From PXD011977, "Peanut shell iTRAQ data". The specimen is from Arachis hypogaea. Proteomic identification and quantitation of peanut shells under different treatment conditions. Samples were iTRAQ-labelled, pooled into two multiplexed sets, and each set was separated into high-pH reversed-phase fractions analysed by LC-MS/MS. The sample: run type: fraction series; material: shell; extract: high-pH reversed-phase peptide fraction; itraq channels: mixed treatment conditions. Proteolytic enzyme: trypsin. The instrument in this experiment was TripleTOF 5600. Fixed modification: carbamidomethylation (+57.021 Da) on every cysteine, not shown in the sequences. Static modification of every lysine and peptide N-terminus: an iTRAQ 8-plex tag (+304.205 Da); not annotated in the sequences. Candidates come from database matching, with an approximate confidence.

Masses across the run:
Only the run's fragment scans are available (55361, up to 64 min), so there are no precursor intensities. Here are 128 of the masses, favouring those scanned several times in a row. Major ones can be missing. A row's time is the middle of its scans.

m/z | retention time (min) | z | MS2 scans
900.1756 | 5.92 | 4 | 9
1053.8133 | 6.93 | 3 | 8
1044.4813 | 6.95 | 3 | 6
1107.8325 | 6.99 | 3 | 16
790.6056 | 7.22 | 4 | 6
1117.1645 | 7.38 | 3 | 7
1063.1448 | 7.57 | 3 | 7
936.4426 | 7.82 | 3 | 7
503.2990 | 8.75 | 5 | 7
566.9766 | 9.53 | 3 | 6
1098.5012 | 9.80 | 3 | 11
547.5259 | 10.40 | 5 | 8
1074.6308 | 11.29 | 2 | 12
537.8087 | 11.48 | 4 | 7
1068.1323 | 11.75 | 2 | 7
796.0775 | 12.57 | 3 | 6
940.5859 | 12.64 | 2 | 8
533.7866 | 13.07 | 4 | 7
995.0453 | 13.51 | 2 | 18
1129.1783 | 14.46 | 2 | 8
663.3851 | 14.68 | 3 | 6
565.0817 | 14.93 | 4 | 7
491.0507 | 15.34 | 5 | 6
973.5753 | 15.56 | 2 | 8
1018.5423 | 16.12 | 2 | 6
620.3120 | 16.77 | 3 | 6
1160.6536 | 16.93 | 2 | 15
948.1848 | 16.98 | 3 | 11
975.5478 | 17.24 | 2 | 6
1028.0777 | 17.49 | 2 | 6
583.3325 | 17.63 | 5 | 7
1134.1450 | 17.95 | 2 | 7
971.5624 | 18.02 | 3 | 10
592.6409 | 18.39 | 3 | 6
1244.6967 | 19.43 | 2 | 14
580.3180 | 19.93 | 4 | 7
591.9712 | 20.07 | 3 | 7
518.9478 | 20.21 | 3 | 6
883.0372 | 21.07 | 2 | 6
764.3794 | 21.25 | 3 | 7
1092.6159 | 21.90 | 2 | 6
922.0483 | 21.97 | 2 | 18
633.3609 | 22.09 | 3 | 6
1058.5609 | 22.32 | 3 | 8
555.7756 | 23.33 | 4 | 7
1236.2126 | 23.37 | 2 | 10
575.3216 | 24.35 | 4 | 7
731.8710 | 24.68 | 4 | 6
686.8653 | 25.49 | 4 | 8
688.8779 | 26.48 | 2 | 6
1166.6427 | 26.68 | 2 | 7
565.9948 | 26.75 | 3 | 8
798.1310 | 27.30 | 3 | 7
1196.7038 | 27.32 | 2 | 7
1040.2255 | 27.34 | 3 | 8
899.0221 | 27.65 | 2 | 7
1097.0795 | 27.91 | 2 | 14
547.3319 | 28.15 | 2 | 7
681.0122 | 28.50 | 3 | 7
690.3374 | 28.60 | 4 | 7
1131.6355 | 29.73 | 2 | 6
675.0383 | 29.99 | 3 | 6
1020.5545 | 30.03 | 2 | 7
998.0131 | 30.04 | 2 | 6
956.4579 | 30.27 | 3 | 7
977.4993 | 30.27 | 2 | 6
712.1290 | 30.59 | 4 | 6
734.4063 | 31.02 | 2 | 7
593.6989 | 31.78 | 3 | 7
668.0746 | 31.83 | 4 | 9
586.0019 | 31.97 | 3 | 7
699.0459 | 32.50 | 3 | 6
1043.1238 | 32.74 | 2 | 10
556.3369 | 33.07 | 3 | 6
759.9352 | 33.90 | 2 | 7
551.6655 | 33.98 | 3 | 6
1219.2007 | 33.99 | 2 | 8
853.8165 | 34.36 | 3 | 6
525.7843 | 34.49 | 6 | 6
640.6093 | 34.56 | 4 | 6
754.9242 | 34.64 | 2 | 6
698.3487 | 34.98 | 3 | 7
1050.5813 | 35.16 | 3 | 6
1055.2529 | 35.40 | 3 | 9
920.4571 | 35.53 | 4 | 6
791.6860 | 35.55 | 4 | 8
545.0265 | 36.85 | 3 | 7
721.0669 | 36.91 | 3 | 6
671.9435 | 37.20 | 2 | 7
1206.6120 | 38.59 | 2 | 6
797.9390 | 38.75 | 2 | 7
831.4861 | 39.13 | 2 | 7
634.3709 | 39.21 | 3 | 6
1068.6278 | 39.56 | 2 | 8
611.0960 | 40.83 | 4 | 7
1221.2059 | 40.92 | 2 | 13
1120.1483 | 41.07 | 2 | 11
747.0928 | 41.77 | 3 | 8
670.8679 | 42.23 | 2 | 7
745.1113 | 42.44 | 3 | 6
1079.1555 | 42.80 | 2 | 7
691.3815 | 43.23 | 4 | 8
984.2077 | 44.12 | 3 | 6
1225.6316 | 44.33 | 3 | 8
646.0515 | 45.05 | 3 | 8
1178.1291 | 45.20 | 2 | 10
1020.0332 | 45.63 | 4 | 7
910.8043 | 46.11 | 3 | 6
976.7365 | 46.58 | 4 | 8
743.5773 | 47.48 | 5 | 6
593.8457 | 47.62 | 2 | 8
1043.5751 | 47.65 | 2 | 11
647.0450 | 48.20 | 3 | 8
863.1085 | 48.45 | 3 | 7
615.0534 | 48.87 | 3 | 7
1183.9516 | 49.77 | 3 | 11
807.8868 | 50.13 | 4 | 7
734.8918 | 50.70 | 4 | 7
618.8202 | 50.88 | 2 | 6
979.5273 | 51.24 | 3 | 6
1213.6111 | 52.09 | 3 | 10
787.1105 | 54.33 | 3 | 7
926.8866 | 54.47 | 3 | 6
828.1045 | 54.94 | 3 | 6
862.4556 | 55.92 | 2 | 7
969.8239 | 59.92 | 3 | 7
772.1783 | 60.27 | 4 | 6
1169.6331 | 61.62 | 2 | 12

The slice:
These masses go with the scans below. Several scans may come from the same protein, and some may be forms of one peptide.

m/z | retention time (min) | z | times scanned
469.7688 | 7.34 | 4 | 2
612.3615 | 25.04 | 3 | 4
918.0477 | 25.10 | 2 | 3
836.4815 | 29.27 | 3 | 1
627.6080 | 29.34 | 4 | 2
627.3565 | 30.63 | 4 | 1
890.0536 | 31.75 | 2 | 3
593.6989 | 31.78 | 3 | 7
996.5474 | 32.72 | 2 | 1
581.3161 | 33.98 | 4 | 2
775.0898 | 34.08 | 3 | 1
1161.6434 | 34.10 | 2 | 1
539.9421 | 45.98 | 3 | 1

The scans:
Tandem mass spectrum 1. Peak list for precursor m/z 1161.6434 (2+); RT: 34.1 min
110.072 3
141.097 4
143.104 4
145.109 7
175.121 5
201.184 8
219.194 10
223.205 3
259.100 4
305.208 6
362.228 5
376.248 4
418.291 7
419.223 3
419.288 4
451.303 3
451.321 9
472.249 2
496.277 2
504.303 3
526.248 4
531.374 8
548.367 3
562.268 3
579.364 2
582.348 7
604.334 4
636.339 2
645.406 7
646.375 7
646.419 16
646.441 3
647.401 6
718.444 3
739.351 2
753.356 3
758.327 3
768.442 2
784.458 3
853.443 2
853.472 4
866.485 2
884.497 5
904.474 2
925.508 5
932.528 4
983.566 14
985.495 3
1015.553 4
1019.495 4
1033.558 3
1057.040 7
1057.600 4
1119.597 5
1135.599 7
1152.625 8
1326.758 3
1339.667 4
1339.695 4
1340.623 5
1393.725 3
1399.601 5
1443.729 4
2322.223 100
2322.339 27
First choice: IIN[+0.9840]HTVPETLMADMK (prob. 0.45); something else (prob. 0.55)
From: 2-oxoglutarate-dependent dioxygenase DAO (Ahy_A02g007594, A0A445ECP4), if the peptide is right
Annotation: y1+ (451.321) | y2+ (582.348) | y9+ (1339.695) | b1+ (418.291) | b2+ (531.374) | b3+ (646.419) | b5+ (884.497) | b6+ (983.566) | b5-H2O+ (866.485) | parent-H2O++ (1152.625) | parent+ (2322.223) | immonium H (110.072) | whole tag (305.208)

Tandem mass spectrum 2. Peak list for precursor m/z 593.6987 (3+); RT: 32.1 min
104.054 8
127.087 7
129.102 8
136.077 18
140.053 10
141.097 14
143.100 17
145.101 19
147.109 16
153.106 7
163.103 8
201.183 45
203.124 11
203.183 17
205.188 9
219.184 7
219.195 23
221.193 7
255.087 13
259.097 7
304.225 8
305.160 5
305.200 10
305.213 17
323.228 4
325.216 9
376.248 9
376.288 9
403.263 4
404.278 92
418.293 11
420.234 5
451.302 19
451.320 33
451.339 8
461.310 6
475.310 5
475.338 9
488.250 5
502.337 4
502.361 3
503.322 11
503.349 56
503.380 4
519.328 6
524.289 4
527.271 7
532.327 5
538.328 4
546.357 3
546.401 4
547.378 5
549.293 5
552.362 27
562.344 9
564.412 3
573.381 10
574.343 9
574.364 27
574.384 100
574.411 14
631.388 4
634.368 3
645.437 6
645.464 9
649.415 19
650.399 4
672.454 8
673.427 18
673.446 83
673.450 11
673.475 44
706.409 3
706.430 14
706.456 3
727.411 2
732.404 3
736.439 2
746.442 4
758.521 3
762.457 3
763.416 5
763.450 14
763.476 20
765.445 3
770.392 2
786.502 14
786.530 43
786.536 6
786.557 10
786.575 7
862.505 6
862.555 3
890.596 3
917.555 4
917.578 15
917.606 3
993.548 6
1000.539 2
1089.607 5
First choice: VVAVIMVGGPTK (prob. 0.99)
From: Uncharacterized protein (Ahy_B05g076064, A0A444Z2V2)
Annotation: y1+ (451.320) | y2+ (552.362) | y3+ (649.415) | y3++ (325.216) | y4+ (706.430) | y5+ (763.450) | y7+ (993.548) | b1+ (404.278) | b2+ (503.349) | b3+ (574.384) | b4+ (673.450) | b5+ (786.536) | b6+ (917.578) | y5-NH3+ (746.442) | y8-NH3+ (1089.607) | a1+ (376.288) | immonium M (104.054) | whole tag (305.213)

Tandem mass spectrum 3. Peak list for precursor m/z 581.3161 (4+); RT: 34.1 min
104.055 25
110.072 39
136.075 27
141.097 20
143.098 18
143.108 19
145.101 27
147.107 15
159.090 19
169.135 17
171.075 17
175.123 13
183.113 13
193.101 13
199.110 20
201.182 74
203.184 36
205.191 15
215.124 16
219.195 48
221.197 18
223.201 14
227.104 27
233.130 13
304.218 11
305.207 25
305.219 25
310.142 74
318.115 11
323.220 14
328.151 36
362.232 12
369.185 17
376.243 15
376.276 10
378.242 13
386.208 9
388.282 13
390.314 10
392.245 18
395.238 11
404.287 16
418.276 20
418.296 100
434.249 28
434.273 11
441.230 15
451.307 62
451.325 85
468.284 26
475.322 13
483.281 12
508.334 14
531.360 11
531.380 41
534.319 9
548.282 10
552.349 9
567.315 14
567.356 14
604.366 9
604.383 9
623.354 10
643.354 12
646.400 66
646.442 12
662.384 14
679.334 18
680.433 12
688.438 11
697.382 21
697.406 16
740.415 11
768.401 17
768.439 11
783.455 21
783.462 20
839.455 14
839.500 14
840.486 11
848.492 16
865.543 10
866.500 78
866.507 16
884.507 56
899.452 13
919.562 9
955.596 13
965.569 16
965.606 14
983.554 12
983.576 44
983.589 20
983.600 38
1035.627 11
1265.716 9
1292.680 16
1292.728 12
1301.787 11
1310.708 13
First choice: IIN[+0.9840]HTVPETLMADMK (prob. 0.99)
From: 2-oxoglutarate-dependent dioxygenase DAO (Ahy_A02g007594, A0A445ECP4)
Annotation: y1+ (451.325) | y3+ (697.382) | y5+ (899.452) | b1+ (418.296) | b2+ (531.380) | b3+ (646.400) | b4+ (783.462) | b4++ (392.245) | b5+ (884.507) | b6+ (983.576) | b9+ (1310.708) | y5-H2O++ (441.230) | y7-H2O++ (548.282) | b5-H2O+ (866.507) | b5-NH3++ (434.249) | b6-H2O+ (965.569) | b6-H2O++ (483.281) | b9-H2O+ (1292.728) | int(PET) (328.151) | immonium M (104.055) | immonium H (110.072)

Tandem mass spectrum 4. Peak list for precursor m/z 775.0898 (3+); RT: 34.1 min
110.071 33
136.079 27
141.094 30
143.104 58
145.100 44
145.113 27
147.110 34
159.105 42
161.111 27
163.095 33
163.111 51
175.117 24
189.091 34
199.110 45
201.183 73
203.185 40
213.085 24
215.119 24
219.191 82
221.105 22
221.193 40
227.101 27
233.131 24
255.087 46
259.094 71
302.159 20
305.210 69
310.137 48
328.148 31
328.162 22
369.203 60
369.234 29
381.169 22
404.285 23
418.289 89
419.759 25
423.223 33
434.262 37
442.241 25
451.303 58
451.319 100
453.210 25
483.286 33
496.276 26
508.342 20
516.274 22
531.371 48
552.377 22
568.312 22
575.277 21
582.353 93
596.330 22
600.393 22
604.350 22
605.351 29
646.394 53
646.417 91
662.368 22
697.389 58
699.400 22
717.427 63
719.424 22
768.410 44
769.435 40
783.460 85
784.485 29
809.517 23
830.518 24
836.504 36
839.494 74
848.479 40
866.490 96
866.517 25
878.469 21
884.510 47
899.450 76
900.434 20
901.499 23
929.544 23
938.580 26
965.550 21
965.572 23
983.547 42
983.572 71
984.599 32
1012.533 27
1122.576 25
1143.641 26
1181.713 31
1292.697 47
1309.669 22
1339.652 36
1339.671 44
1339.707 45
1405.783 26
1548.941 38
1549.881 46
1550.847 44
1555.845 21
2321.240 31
First choice: IIN[+0.9840]HTVPETLMADMK via the M+1 peak (prob. 0.90)
From: 2-oxoglutarate-dependent dioxygenase DAO (Ahy_A02g007594, A0A445ECP4)
Annotation: y1+ (451.319) | y2+ (582.353) | y3+ (697.389) | y4+ (768.410) | y5+ (899.450) | y6+ (1012.533) | y9+ (1339.707) | b1+ (418.289) | b2+ (531.371) | b3+ (646.417) | b4+ (783.460) | b5+ (884.510) | b6+ (983.572) | b8++ (605.351) | b5-H2O+ (866.517) | b6-H2O+ (965.572) | b6-H2O++ (483.286) | b8-H2O++ (596.330) | b9-H2O+ (1292.697) | b10-H2O+ (1405.783) | int(PET-H2O) (310.137) | int(PET) (328.148) | immonium H (110.071) | whole tag (305.210)

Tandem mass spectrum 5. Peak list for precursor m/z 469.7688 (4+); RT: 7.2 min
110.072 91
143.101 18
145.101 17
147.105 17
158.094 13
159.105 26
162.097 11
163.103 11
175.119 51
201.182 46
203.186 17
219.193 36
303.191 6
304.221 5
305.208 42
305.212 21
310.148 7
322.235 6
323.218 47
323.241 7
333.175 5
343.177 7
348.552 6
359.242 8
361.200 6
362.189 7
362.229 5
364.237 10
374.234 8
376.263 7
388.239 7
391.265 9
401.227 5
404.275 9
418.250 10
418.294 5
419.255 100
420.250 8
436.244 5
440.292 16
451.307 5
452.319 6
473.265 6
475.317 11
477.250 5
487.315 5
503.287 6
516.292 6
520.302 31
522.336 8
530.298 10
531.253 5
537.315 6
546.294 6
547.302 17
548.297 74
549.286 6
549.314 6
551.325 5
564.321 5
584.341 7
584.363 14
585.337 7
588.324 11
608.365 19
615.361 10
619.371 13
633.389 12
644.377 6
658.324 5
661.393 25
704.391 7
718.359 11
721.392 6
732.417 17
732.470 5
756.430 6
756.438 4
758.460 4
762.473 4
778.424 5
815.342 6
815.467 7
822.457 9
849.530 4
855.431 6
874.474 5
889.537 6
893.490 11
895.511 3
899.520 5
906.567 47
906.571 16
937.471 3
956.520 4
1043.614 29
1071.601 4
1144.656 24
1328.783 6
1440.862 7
First choice: QDIALAM[+15.9949]VNLRRR (prob. 0.95)
From: a variant or close relative of PROP1-like PPR domain-containing protein (Ahy_A06g026902, A0A445CM17)
Annotation: y1+ (175.119) | y3+ (487.315) | y8++ (516.292) | y9+ (1144.656) | y10++ (608.365) | y11+ (1328.783) | b2+ (548.297) | b3+ (661.393) | b4+ (732.417) | y1-NH3+ (158.094) | y9-NH3++ (564.321) | b2-H2O+ (530.298) | b6-NH3+ (899.520) | a2+ (520.302) | a3+ (633.389) | whole tag (305.212)

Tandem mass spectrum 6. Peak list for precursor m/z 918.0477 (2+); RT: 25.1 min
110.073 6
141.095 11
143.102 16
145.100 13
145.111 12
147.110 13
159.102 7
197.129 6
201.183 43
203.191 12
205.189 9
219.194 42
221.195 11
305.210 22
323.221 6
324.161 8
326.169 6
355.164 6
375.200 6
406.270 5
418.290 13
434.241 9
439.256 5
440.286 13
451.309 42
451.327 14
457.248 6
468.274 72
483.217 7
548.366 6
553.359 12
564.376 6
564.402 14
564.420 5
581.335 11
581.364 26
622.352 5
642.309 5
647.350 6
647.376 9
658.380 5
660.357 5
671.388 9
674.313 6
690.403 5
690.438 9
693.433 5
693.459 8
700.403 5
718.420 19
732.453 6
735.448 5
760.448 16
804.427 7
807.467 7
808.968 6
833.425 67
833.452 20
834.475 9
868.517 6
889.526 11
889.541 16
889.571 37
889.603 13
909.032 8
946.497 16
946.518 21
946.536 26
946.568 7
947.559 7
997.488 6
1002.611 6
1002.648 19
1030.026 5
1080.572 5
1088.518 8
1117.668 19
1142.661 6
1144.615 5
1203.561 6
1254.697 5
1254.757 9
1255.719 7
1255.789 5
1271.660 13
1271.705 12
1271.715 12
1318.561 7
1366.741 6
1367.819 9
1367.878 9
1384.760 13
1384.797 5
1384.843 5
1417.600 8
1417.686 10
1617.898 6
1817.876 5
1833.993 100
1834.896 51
First choice: YLHDLPVEIK (prob. 0.99)
From: 2-oxoglutarate-dependent dioxygenase DAO (Ahy_A02g007594, A0A445ECP4)
Annotation: y1+ (451.327) | y2+ (564.402) | y3+ (693.433) | y5+ (889.571) | y6+ (1002.648) | y7+ (1117.668) | y8+ (1254.757) | y9+ (1367.819) | b1+ (468.274) | b2+ (581.364) | b3+ (718.420) | b4+ (833.452) | b5+ (946.536) | b7+ (1142.661) | b8+ (1271.705) | b9+ (1384.760) | b3-H2O+ (700.403) | b9-H2O+ (1366.741) | a1+ (440.286) | a2+ (553.359) | a3+ (690.438) | parent-H2O++ (909.032) | int(LPVE) (439.256) | immonium H (110.073)

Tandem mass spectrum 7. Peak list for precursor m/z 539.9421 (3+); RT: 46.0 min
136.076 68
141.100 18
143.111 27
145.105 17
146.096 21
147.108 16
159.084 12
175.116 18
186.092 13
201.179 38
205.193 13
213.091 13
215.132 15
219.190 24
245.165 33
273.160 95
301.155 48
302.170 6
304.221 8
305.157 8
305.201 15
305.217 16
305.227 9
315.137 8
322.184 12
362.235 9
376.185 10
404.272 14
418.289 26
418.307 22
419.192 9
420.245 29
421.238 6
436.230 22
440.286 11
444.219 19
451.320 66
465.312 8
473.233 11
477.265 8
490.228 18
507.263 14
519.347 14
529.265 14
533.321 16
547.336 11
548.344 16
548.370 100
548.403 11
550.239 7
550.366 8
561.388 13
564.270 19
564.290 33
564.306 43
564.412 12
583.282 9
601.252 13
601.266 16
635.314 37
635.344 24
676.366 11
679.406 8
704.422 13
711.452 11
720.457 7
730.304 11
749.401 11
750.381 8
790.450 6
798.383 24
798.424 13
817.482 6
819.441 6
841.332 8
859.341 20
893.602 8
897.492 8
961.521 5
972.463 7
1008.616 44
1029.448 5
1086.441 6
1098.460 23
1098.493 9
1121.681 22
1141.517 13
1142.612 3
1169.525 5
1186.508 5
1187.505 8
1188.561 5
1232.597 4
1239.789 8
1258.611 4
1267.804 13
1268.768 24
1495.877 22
First choice: no peptide assigned

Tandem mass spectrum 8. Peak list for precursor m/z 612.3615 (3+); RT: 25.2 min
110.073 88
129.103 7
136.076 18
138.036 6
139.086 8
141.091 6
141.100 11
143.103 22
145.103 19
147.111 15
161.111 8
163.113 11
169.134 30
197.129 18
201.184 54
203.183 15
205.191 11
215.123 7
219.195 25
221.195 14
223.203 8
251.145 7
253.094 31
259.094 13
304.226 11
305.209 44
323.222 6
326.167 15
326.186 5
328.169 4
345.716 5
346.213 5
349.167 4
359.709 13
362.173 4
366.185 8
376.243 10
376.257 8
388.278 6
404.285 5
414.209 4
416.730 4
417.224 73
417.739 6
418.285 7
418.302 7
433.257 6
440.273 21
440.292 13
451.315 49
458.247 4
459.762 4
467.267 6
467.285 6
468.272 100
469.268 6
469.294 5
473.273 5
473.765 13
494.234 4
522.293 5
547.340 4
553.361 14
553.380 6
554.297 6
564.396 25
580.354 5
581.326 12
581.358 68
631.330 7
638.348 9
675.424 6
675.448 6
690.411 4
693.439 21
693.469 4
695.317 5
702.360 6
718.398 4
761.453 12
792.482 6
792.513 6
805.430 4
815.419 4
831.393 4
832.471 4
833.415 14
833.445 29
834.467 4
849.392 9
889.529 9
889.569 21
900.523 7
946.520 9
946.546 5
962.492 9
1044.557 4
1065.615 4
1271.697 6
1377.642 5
Same neutral mass as scan 6, at another charge and at about the same time. The peaks in common include scan 6's b2+, b4+, b5+, b8+, y1+, y2+, y3+ and y5+.
First choice: YLHDLPVEIK (prob. 0.99)
From: 2-oxoglutarate-dependent dioxygenase DAO (Ahy_A02g007594, A0A445ECP4)
Annotation: y1+ (451.315) | y2+ (564.396) | y3+ (693.439) | y4+ (792.513) | y5+ (889.569) | b1+ (468.272) | b2+ (581.358) | b3++ (359.709) | b4+ (833.445) | b4++ (417.224) | b5+ (946.520) | b5++ (473.765) | b6++ (522.293) | b8+ (1271.697) | y3-H2O+ (675.424) | b4-H2O+ (815.419) | a1+ (440.273) | a2+ (553.361) | a3+ (690.411) | int(PV) (197.129) | int(HD) (253.094) | int(DLP) (326.167) | immonium H (110.073) | immonium Y (136.076) | whole tag (305.209)

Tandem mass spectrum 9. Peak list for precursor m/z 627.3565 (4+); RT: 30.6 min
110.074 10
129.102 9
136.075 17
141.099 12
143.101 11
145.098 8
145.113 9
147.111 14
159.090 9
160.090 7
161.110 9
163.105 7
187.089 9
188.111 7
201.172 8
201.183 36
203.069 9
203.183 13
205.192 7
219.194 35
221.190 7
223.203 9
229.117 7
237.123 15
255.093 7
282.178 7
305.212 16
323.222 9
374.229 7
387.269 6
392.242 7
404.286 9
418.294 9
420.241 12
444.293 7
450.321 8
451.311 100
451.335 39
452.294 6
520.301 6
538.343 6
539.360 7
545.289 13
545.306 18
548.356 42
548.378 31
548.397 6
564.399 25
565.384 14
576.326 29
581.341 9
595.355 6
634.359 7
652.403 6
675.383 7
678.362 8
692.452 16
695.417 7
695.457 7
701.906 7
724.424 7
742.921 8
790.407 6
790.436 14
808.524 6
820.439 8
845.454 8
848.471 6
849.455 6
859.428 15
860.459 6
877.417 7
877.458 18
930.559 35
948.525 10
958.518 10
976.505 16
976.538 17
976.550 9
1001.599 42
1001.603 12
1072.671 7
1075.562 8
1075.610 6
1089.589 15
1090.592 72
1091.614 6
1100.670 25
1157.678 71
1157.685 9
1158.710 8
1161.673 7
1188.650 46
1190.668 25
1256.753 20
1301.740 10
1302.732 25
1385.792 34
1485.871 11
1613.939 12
First choice: RLNLEAVGVELDSNGAIK (prob. 0.99)
From: Glutathione reductase (Ahy_A05g021745, A0A445CYF4)
Annotation: y1+ (451.311) | y2+ (564.399) | y4+ (692.452) | y10++ (675.383) | b5+ (930.559) | b6+ (1001.603) | b7+ (1100.670) | b8+ (1157.685) | b9+ (1256.753) | b10+ (1385.792) | b12+ (1613.939) | y16-NH3++ (958.518) | a7+ (1072.671) | whole tag (305.212)

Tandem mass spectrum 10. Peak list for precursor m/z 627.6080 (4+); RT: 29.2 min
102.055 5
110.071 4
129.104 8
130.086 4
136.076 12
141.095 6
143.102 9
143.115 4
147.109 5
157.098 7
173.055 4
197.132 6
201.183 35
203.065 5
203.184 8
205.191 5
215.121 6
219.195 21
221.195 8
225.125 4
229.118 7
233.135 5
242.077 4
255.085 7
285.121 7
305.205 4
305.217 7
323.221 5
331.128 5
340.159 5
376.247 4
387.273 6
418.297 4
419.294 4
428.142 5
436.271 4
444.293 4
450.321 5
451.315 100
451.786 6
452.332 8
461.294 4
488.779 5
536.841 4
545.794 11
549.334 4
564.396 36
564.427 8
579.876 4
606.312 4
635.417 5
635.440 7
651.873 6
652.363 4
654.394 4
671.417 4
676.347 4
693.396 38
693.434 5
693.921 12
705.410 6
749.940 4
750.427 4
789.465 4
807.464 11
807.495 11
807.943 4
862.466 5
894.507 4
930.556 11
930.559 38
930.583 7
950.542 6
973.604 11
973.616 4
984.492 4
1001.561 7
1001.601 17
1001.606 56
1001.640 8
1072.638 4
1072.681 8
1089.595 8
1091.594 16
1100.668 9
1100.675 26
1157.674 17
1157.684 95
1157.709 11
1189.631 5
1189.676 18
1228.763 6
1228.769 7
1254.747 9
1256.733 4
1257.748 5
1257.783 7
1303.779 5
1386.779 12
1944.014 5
Compared with scan 9, the neutral mass is about 1.01 Da heavier. The peaks in common include that scan's b5+, b6+, b7+, b8+, b9+, y1+ and y2+.
First choice: RLNLEAVGVELDSN[+0.9840]GAIK (prob. 0.75); something else (prob. 0.25)
From: Glutathione reductase (Ahy_A05g021745, A0A445CYF4), if the peptide is right
Annotation: y1+ (451.315) | y2+ (564.396) | y3+ (635.440) | y5+ (807.495) | y6+ (894.507) | b5+ (930.559) | b6+ (1001.606) | b7+ (1100.675) | b8+ (1157.684) | b9+ (1256.733) | b10++ (693.396) | b11++ (749.940) | b12++ (807.464) | b16+ (1944.014) | b3-NH3+ (671.417) | a6+ (973.604) | a9+ (1228.763) | int(N[+0.9840]G) (173.055) | int(DS) (203.065) | int(VE) (229.118) | immonium E (102.055) | b9+ iso1 (1257.748)

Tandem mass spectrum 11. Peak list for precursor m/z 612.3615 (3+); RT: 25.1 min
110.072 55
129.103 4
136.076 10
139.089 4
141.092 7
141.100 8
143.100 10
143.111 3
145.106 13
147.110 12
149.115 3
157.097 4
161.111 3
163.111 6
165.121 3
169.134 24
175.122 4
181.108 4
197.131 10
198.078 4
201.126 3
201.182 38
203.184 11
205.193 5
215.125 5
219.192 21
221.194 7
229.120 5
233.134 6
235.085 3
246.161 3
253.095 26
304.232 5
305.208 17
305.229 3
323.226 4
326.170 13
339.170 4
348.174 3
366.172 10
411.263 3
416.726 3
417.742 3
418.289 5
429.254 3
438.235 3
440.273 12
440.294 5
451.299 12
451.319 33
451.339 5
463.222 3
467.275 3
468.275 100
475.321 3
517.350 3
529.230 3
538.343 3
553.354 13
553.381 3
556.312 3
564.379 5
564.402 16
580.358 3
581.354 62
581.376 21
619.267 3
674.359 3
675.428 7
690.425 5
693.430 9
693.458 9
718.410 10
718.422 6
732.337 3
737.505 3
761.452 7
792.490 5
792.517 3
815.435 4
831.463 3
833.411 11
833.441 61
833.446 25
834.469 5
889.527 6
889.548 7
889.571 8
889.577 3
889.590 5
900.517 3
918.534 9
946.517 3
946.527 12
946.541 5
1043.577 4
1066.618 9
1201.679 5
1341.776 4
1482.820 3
The same precursor as scan 8 and at about the same time. Shared peaks include that scan's b1+, b2+, b4+, b5+, y1+, y2+, y4+ and y5+.
First choice: YLHDLPVEIK (prob. 0.99)
From: 2-oxoglutarate-dependent dioxygenase DAO (Ahy_A02g007594, A0A445ECP4)
Annotation: y1+ (451.319) | y2+ (564.402) | y3+ (693.458) | y4+ (792.517) | y5+ (889.571) | b1+ (468.275) | b2+ (581.354) | b3+ (718.422) | b4+ (833.446) | b5+ (946.527) | b6+ (1043.577) | y3-H2O+ (675.428) | b4-H2O+ (815.435) | a1+ (440.273) | a2+ (553.354) | a3+ (690.425) | a5+ (918.534) | int(DLP) (326.170) | immonium H (110.072) | immonium Y (136.076)

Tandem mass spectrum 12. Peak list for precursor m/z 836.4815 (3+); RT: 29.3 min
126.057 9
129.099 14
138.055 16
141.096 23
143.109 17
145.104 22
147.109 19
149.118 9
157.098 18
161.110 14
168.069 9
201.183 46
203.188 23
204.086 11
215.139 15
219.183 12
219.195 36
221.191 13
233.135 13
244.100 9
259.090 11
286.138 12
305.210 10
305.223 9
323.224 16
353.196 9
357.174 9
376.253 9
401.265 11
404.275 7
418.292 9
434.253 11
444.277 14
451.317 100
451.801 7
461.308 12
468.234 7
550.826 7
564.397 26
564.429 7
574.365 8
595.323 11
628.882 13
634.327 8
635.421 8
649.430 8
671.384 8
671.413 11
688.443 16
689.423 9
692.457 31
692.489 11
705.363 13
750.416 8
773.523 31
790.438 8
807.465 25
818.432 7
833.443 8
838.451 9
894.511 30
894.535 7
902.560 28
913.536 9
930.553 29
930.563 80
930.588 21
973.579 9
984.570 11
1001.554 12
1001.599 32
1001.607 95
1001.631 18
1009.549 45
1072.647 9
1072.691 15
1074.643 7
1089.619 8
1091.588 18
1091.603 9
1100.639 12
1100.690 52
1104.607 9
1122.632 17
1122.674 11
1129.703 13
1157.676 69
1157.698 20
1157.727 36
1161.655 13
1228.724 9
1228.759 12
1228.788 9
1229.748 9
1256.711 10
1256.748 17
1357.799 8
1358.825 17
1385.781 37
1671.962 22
Against scan 9, the neutral mass is about 1.03 Da heavier. The peaks in common include that scan's b6+, b7+, b8+, b9+, b10+, y1+, y2+ and y4+.
First choice: RLNLEAVGVELDSN[+0.9840]GAIK (prob. 0.98)
From: Glutathione reductase (Ahy_A05g021745, A0A445CYF4)
Annotation: y1+ (451.317) | y2+ (564.397) | y4+ (692.457) | y6+ (894.511) | y7+ (1009.549) | y8+ (1122.632) | b1+ (461.308) | b3+ (688.443) | b4++ (401.265) | b5+ (930.563) | b6+ (1001.607) | b7+ (1100.690) | b8+ (1157.698) | b9+ (1256.748) | b9++ (628.882) | b10+ (1385.781) | b12++ (807.465) | y8-H2O+ (1104.607) | b3-NH3+ (671.413) | b5-NH3+ (913.536) | b6-NH3+ (984.570) | a8+ (1129.703) | a9+ (1228.759) | int(GVE) (286.138) | int(NLE) (357.174) | whole tag (305.210)

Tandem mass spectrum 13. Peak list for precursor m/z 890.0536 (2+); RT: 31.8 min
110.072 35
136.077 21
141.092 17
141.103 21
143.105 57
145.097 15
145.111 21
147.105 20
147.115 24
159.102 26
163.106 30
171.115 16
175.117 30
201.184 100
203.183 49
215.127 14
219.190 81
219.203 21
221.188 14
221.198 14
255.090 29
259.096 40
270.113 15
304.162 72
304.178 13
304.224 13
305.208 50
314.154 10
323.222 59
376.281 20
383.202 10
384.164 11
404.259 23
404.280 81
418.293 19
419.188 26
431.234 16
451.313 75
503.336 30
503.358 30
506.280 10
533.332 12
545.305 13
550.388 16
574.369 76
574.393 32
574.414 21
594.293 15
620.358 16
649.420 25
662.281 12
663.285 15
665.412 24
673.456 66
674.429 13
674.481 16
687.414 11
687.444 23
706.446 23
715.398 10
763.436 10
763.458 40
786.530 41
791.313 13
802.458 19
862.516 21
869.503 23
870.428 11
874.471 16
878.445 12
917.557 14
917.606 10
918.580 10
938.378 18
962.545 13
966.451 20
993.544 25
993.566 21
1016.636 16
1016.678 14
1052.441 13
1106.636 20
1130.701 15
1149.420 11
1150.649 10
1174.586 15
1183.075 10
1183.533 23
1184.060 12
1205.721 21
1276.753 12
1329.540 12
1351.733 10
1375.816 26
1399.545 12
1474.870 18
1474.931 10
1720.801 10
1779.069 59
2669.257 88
The same neutral mass as scan 2, at another charge and at about the same time. The peaks in common include that scan's b3+, b4+, b5+, y1+, y3+, y4+, y5+ and y7+.
First choice: VVAVIMVGGPTK (prob. 0.99)
From: Uncharacterized protein (Ahy_B05g076064, A0A444Z2V2)
Annotation: y1+ (451.313) | y3+ (649.420) | y4+ (706.446) | y5+ (763.458) | y6+ (862.516) | y7+ (993.566) | y8+ (1106.636) | y9+ (1205.721) | y10+ (1276.753) | y11+ (1375.816) | b1+ (404.280) | b2+ (503.358) | b3+ (574.393) | b4+ (673.456) | b5+ (786.530) | b7+ (1016.636) | b9+ (1130.701) | a1+ (376.281)

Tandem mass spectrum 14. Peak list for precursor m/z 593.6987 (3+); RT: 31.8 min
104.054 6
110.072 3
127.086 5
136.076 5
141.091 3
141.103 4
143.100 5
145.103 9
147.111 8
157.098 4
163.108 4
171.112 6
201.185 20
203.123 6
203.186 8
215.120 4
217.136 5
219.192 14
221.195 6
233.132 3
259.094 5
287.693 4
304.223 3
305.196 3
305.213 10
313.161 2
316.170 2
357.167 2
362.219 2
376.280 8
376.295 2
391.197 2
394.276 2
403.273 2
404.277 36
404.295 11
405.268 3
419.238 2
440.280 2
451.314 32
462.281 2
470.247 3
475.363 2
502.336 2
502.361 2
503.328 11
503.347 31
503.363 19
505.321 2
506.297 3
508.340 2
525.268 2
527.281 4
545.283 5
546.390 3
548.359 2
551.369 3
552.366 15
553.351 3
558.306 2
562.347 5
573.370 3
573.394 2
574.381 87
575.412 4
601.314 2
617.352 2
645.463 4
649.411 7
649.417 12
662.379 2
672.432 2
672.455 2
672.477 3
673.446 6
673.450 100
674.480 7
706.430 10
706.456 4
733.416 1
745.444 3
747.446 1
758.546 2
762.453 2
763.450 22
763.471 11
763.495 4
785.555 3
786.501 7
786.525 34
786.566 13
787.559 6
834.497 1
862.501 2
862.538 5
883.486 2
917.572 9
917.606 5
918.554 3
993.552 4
Same precursor as scan 2 and at about the same time. The peaks in common include scan 2's b4+, b5+, b6+, y1+, y2+, y3+, y4+ and y7+.
First choice: VVAVIMVGGPTK (prob. 0.99)
From: Uncharacterized protein (Ahy_B05g076064, A0A444Z2V2)
Annotation: y1+ (451.314) | y2+ (552.366) | y3+ (649.417) | y4+ (706.430) | y5+ (763.471) | y6+ (862.538) | y7+ (993.552) | b1+ (404.277) | b2+ (503.347) | b3+ (574.381) | b4+ (673.450) | b5+ (786.525) | b6+ (917.572) | y5-H2O+ (745.444) | a1+ (376.280) | a2+ (475.363) | a3+ (546.390) | int(VG) (157.098) | int(VA) (171.112) | immonium M (104.054) | whole tag (305.213)

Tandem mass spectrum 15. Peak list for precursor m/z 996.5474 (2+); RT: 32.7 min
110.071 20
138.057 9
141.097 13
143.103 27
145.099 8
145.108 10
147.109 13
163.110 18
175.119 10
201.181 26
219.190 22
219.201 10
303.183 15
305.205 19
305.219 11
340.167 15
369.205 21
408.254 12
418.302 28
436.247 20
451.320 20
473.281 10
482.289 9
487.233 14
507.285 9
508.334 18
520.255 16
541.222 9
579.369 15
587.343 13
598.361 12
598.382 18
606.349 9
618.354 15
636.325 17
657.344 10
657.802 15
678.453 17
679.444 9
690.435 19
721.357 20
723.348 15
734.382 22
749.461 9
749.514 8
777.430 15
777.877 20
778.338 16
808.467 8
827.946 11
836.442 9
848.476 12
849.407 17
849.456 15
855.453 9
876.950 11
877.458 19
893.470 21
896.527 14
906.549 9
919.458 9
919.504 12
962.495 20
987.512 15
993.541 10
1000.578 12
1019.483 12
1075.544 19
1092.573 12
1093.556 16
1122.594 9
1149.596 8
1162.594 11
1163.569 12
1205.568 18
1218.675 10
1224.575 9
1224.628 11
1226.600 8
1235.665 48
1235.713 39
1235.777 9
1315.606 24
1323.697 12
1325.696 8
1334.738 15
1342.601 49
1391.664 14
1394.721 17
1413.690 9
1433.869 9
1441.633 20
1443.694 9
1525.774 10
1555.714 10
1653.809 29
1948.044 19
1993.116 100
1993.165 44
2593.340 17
First choice: MAESLGVVSTDFK (prob. 0.90)
From: 2-oxoglutarate-dependent dioxygenase DAO (Ahy_A02g007594, A0A445ECP4)
Annotation: y1+ (451.320) | y2+ (598.382) | y6+ (1000.578) | b1+ (436.247) | b2+ (507.285) | b3+ (636.325) | b4+ (723.348) | b5+ (836.442) | b6+ (893.470) | b11+ (1394.721) | a1+ (408.254)

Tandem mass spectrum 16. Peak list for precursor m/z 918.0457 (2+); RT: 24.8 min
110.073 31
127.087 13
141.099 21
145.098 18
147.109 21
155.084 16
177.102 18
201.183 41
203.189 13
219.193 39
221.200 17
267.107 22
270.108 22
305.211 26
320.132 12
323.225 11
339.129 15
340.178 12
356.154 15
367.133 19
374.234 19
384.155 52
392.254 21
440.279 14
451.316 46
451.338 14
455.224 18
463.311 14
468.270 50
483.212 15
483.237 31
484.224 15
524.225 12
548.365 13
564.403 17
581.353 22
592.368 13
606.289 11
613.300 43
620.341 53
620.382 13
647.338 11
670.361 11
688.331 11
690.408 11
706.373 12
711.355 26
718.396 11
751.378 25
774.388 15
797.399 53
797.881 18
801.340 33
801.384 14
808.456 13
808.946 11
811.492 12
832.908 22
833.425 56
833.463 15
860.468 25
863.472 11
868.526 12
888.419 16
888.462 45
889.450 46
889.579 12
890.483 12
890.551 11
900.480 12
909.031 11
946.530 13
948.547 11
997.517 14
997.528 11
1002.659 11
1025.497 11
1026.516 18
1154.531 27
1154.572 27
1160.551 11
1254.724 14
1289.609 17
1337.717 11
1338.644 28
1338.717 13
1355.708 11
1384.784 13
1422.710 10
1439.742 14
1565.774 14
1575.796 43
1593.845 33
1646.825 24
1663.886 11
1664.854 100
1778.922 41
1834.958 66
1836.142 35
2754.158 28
The same precursor as scan 6 and at about the same time. The peaks in common include that scan's b2+, b4+, b5+, b9+, y1+, y2+, y5+ and y6+.
First choice: YLHDLPVEIK (prob. 0.90)
From: 2-oxoglutarate-dependent dioxygenase DAO (Ahy_A02g007594, A0A445ECP4)
Annotation: y1+ (451.316) | y2+ (564.403) | y5+ (889.579) | y6+ (1002.659) | y8+ (1254.724) | b1+ (468.270) | b2+ (581.353) | b4+ (833.463) | b5+ (946.530) | b9+ (1384.784) | a1+ (440.279) | parent-H2O++ (909.031) | immonium H (110.073) | whole tag (305.211)

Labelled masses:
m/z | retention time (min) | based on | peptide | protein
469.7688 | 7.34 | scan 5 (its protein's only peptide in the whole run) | QDIALAM[+15.9949]VNLRRR | a variant or close relative of PROP1-like PPR domain-containing protein (A0A445CM17) (rests on one peptide)
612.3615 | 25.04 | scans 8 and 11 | YLHDLPVEIK | 2-oxoglutarate-dependent dioxygenase DAO (A0A445ECP4)
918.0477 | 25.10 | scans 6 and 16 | YLHDLPVEIK | 2-oxoglutarate-dependent dioxygenase DAO (A0A445ECP4)
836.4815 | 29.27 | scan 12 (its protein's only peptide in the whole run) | RLNLEAVGVELDSN[+0.9840]GAIK | Glutathione reductase (A0A445CYF4) (rests on one peptide)
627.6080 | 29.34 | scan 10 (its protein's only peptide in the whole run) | RLNLEAVGVELDSN[+0.9840]GAIK (uncertain) | Glutathione reductase (A0A445CYF4), if the peptide is right (rests on one peptide)
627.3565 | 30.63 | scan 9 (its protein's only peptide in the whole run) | RLNLEAVGVELDSNGAIK | Glutathione reductase (A0A445CYF4) (rests on one peptide)
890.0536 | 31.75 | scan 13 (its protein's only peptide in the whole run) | VVAVIMVGGPTK | Uncharacterized protein (A0A444Z2V2) (rests on one peptide)
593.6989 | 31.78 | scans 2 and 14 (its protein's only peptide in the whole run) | VVAVIMVGGPTK | Uncharacterized protein (A0A444Z2V2) (rests on one peptide)
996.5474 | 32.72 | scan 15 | MAESLGVVSTDFK | 2-oxoglutarate-dependent dioxygenase DAO (A0A445ECP4)
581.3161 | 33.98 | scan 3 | IIN[+0.9840]HTVPETLMADMK | 2-oxoglutarate-dependent dioxygenase DAO (A0A445ECP4)
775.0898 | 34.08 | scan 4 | IIN[+0.9840]HTVPETLMADMK via the M+1 peak | 2-oxoglutarate-dependent dioxygenase DAO (A0A445ECP4)
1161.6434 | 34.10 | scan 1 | IIN[+0.9840]HTVPETLMADMK (only a guess) | 2-oxoglutarate-dependent dioxygenase DAO (A0A445ECP4), if the peptide is right
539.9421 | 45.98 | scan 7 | no label | -

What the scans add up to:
- Scans 3, 4, 6, 8, 11, 15 and 16: 3 peptides of 2-oxoglutarate-dependent dioxygenase DAO (Ahy_A02g007594, A0A445ECP4). These scans cover residues 50-64, 69-78 and 150-162 of its 315 residues. Scan 1 may belong here too.